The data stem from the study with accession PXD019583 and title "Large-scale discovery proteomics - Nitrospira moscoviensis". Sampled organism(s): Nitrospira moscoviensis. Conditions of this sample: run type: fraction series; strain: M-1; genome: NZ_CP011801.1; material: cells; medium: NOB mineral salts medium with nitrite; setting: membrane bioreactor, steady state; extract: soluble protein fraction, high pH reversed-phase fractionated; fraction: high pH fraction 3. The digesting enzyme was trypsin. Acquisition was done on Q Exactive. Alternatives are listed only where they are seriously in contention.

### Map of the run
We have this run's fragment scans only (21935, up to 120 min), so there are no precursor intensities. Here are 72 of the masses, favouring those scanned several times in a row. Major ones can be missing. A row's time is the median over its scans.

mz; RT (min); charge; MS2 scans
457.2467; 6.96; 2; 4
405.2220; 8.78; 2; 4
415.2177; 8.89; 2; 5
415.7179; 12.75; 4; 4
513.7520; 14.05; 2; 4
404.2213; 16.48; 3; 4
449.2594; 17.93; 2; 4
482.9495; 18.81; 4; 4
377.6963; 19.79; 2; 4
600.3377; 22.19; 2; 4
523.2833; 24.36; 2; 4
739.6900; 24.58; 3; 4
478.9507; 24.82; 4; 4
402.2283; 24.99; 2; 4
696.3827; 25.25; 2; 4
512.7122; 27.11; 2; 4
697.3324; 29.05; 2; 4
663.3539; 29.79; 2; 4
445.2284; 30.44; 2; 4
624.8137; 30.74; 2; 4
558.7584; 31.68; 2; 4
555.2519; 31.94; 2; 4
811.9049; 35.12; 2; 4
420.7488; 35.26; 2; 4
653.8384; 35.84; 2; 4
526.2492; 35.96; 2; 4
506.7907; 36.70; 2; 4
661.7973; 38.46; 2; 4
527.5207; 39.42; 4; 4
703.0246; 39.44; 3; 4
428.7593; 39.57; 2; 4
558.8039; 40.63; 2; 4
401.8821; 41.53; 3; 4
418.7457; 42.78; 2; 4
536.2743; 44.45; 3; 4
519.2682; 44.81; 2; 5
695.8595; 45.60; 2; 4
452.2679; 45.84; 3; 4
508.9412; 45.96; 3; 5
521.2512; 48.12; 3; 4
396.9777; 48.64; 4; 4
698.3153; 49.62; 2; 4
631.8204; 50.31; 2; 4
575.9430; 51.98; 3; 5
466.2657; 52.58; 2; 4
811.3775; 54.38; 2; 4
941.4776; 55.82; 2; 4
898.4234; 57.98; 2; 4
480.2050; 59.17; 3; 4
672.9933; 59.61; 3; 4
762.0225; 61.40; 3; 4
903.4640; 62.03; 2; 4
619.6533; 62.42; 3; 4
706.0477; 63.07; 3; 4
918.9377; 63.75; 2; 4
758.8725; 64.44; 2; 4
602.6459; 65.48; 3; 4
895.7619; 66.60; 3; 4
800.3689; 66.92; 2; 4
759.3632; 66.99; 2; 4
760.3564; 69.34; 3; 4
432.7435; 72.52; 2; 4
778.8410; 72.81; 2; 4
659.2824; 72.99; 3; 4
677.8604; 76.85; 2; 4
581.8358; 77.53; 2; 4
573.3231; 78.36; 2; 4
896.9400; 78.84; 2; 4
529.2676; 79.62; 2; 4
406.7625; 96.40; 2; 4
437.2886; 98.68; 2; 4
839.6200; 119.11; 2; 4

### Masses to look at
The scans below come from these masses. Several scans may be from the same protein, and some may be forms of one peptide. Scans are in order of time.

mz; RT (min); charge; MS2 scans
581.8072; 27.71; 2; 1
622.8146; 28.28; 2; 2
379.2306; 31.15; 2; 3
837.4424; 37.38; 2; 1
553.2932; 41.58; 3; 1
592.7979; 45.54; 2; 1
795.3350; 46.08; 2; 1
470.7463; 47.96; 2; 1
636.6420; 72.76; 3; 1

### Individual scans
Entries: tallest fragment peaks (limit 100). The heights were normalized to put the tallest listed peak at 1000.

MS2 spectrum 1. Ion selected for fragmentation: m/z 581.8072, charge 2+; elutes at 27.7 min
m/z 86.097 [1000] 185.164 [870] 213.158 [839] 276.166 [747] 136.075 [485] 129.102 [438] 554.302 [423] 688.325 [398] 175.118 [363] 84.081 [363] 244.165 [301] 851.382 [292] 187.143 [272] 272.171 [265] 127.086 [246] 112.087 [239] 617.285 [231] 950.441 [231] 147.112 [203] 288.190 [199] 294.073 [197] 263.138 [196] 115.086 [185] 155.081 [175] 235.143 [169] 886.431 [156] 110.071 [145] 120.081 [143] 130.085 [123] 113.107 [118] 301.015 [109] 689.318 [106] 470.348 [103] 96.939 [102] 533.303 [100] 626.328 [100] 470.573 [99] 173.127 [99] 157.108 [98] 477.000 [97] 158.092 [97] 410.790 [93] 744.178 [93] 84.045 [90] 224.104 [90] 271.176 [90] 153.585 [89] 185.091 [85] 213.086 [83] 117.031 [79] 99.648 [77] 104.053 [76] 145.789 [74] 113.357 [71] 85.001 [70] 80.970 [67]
Sequence: LVVYASGDNPK
Chance of being right: 0.99
Protein: Zorya protein ZorC EH domain-containing protein (NITMOv2_3344, A0A0K2GGI5)
Fragment annotation: 86.10 immonium L/I | 185.16 a(2) | 213.16 b(2) | 136.08 immonium Y | 129.10 y(1)-H2O | 688.33 y(7) | 84.08 immonium K-NH3 | 244.17 y(2) | 851.38 y(8) | 617.29 y(6) | 950.44 y(9) | 147.11 y(1) | 263.14 VY internal | 235.14 VY-CO internal | 130.09 y(1)-NH3

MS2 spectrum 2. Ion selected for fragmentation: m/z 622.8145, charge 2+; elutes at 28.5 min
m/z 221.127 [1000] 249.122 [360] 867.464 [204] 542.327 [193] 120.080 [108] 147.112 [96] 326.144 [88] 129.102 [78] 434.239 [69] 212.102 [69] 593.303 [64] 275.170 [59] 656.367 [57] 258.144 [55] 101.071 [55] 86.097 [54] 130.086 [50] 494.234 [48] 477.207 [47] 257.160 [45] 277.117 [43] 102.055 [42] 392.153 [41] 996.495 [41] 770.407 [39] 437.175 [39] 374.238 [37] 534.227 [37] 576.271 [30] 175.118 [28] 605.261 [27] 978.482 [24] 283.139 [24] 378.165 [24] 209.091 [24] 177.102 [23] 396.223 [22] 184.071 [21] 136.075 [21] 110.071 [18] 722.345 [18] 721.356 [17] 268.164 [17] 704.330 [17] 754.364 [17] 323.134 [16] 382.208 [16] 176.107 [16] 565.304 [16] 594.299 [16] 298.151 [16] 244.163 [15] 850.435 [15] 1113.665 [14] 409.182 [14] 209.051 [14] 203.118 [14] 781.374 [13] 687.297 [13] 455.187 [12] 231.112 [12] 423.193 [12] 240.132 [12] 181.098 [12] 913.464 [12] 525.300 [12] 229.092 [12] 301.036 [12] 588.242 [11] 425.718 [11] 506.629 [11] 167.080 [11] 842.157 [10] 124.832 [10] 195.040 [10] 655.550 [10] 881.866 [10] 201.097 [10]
Sequence: TFEPNNPAVQK
Chance of being right: 0.99
Protein: Uncharacterized protein (NITMOv2_1981, A0A0K2GBS0)
Fragment annotation: 221.13 a(2) | 249.12 b(2) | 867.46 y(8) | 542.33 y(5) | 120.08 immonium F | 147.11 y(1) | 326.14 PNN internal | 129.10 y(1)-H2O | 434.24 y(8)^2+ | 212.10 PN internal | 593.30 PNNPAV internal | 275.17 y(2) | 656.37 y(6) | 258.14 y(2)-NH3 | 101.07 immonium Q | 130.09 y(1)-NH3 | 494.23 PNNPA internal | 257.16 y(2)-H2O | 277.12 FE internal | 102.06 immonium E | 996.50 y(9) | 770.41 y(7) | 374.24 y(3) | 283.14 NPA internal | 378.17 b(3) | 396.22 PAVQ internal | 268.16 PAV internal | 382.21 NPAV internal | 850.44 y(8)-NH3 | 455.19 EPNN internal | 231.11 b(2)-H2O | 525.30 y(5)-NH3 | 229.09 NN internal | 425.72 y(8)-NH3^2+ | 201.10 NN-CO internal

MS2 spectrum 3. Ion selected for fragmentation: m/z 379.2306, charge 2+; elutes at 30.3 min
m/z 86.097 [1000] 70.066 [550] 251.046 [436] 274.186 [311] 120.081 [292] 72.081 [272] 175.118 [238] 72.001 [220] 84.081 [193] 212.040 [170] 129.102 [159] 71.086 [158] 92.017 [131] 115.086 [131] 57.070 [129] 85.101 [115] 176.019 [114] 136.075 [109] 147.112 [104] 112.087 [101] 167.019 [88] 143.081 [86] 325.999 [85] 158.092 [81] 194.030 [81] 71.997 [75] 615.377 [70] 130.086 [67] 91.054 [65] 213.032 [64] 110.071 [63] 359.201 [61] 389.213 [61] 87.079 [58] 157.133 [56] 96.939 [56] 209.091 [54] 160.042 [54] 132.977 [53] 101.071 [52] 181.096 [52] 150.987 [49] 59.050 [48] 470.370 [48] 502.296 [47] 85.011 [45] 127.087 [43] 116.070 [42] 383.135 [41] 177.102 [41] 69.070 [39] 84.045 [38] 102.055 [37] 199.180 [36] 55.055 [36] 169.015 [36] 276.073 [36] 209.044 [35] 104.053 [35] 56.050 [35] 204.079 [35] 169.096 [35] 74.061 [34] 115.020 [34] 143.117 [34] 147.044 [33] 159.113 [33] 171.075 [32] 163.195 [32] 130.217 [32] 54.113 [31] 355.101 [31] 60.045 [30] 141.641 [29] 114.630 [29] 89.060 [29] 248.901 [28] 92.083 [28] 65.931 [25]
Sequence: AALIDVR
Chance of being right: 0.98
Protein: Chemotaxis methyl-accepting receptor HlyB-like 4HB MCP domain-containing protein (NITMOv2_4026, A0A0K2GHI9)
Fragment annotation: 86.10 immonium L/I | 274.19 y(2) | 72.08 immonium V | 175.12 y(1) | 115.09 a(2) | 112.09 immonium R-NH3 | 143.08 b(2) | 158.09 y(1)-NH3 | 615.38 y(5) | 389.21 y(3) | 502.30 y(4)

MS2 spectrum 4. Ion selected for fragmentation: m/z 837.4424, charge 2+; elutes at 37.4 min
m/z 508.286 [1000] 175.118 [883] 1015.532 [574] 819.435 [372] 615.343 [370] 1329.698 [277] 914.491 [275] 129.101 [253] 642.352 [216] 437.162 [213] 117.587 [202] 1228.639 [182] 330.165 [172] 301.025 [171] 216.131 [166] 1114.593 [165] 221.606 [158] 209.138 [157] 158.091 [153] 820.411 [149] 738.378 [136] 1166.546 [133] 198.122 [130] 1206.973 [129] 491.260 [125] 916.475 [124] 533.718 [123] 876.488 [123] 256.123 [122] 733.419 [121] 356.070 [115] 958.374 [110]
Sequence: SKQTNVTGLEPETLR as its M+1 isotope
Chance of being right: 0.98
Protein: Acetoacetate metabolism regulatory protein AtoC (atoC, A0A0K2GCK2)
Fragment annotation: 175.12 y(1) | 1015.53 y(9) | 615.34 y(5) | 1329.70 y(12) | 914.49 y(8) | 1228.64 y(11) | 216.13 b(2) | 1114.59 y(10) | 158.09 y(1)-NH3 | 198.12 b(2)-H2O

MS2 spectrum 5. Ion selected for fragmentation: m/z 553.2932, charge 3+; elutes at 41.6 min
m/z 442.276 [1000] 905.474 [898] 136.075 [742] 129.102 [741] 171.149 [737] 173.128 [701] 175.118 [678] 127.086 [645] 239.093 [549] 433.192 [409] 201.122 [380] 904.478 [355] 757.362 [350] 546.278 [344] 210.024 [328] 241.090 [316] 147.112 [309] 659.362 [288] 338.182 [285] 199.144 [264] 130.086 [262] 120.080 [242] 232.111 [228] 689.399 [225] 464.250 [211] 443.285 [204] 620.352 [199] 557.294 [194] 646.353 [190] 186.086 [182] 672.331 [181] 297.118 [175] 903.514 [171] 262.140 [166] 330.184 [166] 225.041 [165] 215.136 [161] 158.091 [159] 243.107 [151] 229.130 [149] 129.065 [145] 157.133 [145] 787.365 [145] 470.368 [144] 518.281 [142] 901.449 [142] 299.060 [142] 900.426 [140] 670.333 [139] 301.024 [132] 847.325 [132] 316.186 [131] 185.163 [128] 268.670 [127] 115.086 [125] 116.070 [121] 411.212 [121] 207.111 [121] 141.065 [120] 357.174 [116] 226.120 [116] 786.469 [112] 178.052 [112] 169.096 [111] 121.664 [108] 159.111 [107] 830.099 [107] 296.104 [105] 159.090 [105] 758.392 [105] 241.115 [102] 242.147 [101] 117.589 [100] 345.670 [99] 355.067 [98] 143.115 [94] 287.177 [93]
Sequence: SHAHILVIDDDPAVR
Chance of being right: 0.99
Protein: Acetoacetate metabolism regulatory protein AtoC (atoC, A0A0K2GCK2)
Fragment annotation: 442.28 y(4) | 175.12 y(1) | 433.19 b(4) | 546.28 b(5) | 659.36 b(6) | 557.29 y(5) | 672.33 y(6) | 330.18 b(6)^2+ | 158.09 y(1)-NH3 | 787.37 y(7) | 518.28 a(5) | 900.43 y(8)

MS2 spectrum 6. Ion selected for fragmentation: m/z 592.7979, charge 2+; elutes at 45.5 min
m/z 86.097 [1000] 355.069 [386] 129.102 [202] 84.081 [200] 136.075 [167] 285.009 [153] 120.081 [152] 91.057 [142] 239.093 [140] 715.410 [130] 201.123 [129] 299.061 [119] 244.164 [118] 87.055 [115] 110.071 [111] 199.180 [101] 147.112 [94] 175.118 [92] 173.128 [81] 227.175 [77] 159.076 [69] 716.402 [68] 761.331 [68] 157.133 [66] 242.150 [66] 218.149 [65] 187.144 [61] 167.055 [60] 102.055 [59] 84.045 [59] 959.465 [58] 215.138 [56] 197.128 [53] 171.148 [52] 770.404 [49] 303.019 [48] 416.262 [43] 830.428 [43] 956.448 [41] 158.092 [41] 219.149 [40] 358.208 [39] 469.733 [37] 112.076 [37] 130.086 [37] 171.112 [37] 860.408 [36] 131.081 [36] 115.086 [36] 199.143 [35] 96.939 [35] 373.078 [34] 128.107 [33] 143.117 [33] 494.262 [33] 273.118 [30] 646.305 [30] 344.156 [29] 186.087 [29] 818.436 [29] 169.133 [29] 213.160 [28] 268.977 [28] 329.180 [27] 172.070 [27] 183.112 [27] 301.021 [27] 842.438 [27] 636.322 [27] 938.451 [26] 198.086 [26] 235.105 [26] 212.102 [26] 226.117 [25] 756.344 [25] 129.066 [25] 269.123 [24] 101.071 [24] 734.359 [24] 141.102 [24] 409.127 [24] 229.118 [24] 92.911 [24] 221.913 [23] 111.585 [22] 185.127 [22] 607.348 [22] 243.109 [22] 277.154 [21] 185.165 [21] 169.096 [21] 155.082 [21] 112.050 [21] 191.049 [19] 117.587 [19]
Sequence: TGNAAYLFEAK
Chance of being right: 0.99
Protein: Zorya protein ZorC EH domain-containing protein (NITMOv2_3344, A0A0K2GGI5)
Fragment annotation: 86.10 immonium L/I | 129.10 y(1)-H2O | 84.08 immonium K-NH3 | 136.08 immonium Y | 120.08 immonium F | 201.12 y(2)-NH3 | 87.06 immonium N | 147.11 y(1) | 159.08 b(2) | 218.15 y(2) | 102.06 immonium E | 84.05 immonium E-H2O | 770.40 y(6) | 130.09 y(1)-NH3 | 131.08 a(2) | 494.26 y(4) | 273.12 b(3) | 344.16 b(4) | 329.18 y(3)-H2O | 607.35 y(5) | 243.11 GNA internal

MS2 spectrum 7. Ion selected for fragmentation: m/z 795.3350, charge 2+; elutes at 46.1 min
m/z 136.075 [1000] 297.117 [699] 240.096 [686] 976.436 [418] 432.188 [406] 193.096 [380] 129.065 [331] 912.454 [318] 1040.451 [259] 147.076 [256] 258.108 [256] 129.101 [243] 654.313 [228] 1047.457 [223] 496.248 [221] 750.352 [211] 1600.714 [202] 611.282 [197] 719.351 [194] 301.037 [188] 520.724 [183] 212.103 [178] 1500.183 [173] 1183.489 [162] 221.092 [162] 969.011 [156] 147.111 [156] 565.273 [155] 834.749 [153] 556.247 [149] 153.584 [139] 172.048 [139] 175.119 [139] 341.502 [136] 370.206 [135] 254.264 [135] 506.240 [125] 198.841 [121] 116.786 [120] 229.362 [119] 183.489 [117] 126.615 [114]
Sequence: no reliable match

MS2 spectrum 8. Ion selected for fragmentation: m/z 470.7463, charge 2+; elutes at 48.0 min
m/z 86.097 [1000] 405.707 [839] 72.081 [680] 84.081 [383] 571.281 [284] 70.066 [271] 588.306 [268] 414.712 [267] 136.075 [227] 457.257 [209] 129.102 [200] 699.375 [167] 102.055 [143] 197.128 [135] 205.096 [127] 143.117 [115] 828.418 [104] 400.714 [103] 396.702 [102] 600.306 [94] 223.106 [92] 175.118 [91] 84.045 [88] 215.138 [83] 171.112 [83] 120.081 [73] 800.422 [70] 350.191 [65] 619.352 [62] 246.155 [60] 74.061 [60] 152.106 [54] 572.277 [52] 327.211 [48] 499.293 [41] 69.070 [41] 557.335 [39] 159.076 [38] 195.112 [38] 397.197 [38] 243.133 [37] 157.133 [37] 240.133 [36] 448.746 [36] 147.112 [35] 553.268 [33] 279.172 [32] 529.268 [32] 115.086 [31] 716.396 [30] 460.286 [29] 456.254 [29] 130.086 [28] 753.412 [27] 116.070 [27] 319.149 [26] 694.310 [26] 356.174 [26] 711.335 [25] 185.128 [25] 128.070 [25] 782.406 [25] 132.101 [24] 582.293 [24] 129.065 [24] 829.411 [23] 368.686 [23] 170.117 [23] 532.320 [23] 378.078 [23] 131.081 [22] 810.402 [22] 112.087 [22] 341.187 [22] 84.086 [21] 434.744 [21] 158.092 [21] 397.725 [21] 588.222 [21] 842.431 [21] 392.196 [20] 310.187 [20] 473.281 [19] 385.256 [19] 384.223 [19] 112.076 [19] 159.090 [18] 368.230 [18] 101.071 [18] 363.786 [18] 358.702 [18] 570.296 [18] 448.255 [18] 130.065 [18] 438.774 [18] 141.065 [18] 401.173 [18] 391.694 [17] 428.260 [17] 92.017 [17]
Sequence: TGYSFPLR
Chance of being right: 0.98
Protein: Uncharacterized protein (NITMOv2_1981, A0A0K2GBS0)
Fragment annotation: 86.10 immonium L/I | 70.07 immonium P | 136.08 immonium Y | 175.12 y(1) | 120.08 immonium F | 619.35 y(5) | 74.06 a(1) | 159.08 b(2) | 782.41 y(6) | 532.32 y(4) | 131.08 a(2) | 112.09 immonium R-NH3 | 158.09 y(1)-NH3 | 310.19 y(5)^2+ | 385.26 y(3) | 368.23 y(3)-NH3 | 141.07 b(2)-H2O
Probably mixed in: EGLRDPLAPTLAR, charge 3, m/z 470.27; its peaks: 246.16 y(2) | 456.25 b(4) | 460.29 y(4) | 557.34 y(5) | 571.28 b(5)

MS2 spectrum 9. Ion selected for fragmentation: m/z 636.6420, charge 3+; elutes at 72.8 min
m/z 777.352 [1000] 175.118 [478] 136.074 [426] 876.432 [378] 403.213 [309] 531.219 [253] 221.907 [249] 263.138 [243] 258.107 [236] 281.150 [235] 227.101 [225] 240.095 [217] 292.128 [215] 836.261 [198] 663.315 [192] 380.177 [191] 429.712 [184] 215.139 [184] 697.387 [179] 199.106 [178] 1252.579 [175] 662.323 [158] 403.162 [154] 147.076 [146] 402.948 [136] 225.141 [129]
Sequence: EQYQLEQLVGTSEPMR
Chance of being right: 0.90
Protein: Acetoacetate metabolism regulatory protein AtoC (atoC, A0A0K2GCK2)
Fragment annotation: 777.35 y(7) | 175.12 y(1) | 136.07 immonium Y | 876.43 y(8) | 403.21 y(3) | 531.22 b(4)-H2O | 258.11 b(2) | 227.10 EP internal | 240.10 b(2)-H2O | 292.13 QY internal | 380.18 y(7)-H2O^2+ | 429.71 y(8)-H2O^2+ | 199.11 EP-CO internal | 662.32 b(5) | 403.16 b(3)-H2O

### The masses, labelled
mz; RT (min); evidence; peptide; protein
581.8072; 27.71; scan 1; LVVYASGDNPK; Zorya protein ZorC EH domain-containing protein (A0A0K2GGI5)
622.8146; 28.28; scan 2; TFEPNNPAVQK; Uncharacterized protein (A0A0K2GBS0)
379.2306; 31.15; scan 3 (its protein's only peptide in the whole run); AALIDVR; Chemotaxis methyl-accepting receptor HlyB-like 4HB MCP domain-containing protein (A0A0K2GHI9) (rests on one peptide)
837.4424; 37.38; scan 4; SKQTNVTGLEPETLR as its M+1 isotope; atoC
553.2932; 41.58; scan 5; SHAHILVIDDDPAVR; atoC
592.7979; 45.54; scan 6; TGNAAYLFEAK; Zorya protein ZorC EH domain-containing protein (A0A0K2GGI5)
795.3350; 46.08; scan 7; unknown; -
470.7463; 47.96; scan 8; TGYSFPLR; Uncharacterized protein (A0A0K2GBS0)
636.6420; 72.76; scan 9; EQYQLEQLVGTSEPMR; atoC

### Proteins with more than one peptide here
- Scans 1 and 6: 2 peptides of Zorya protein ZorC EH domain-containing protein (NITMOv2_3344, A0A0K2GGI5). These scans cover residues 394-404 and 516-526 of its 548 residues.
- Scans 2 and 8: 2 peptides of Uncharacterized protein (NITMOv2_1981, A0A0K2GBS0). These scans cover residues 171-181 and 227-234 of its 419 residues.
- Scans 4, 5 and 9: 3 peptides of Acetoacetate metabolism regulatory protein AtoC (atoC, A0A0K2GCK2). These scans cover residues 2-16, 137-152 and 336-350 of its 470 residues.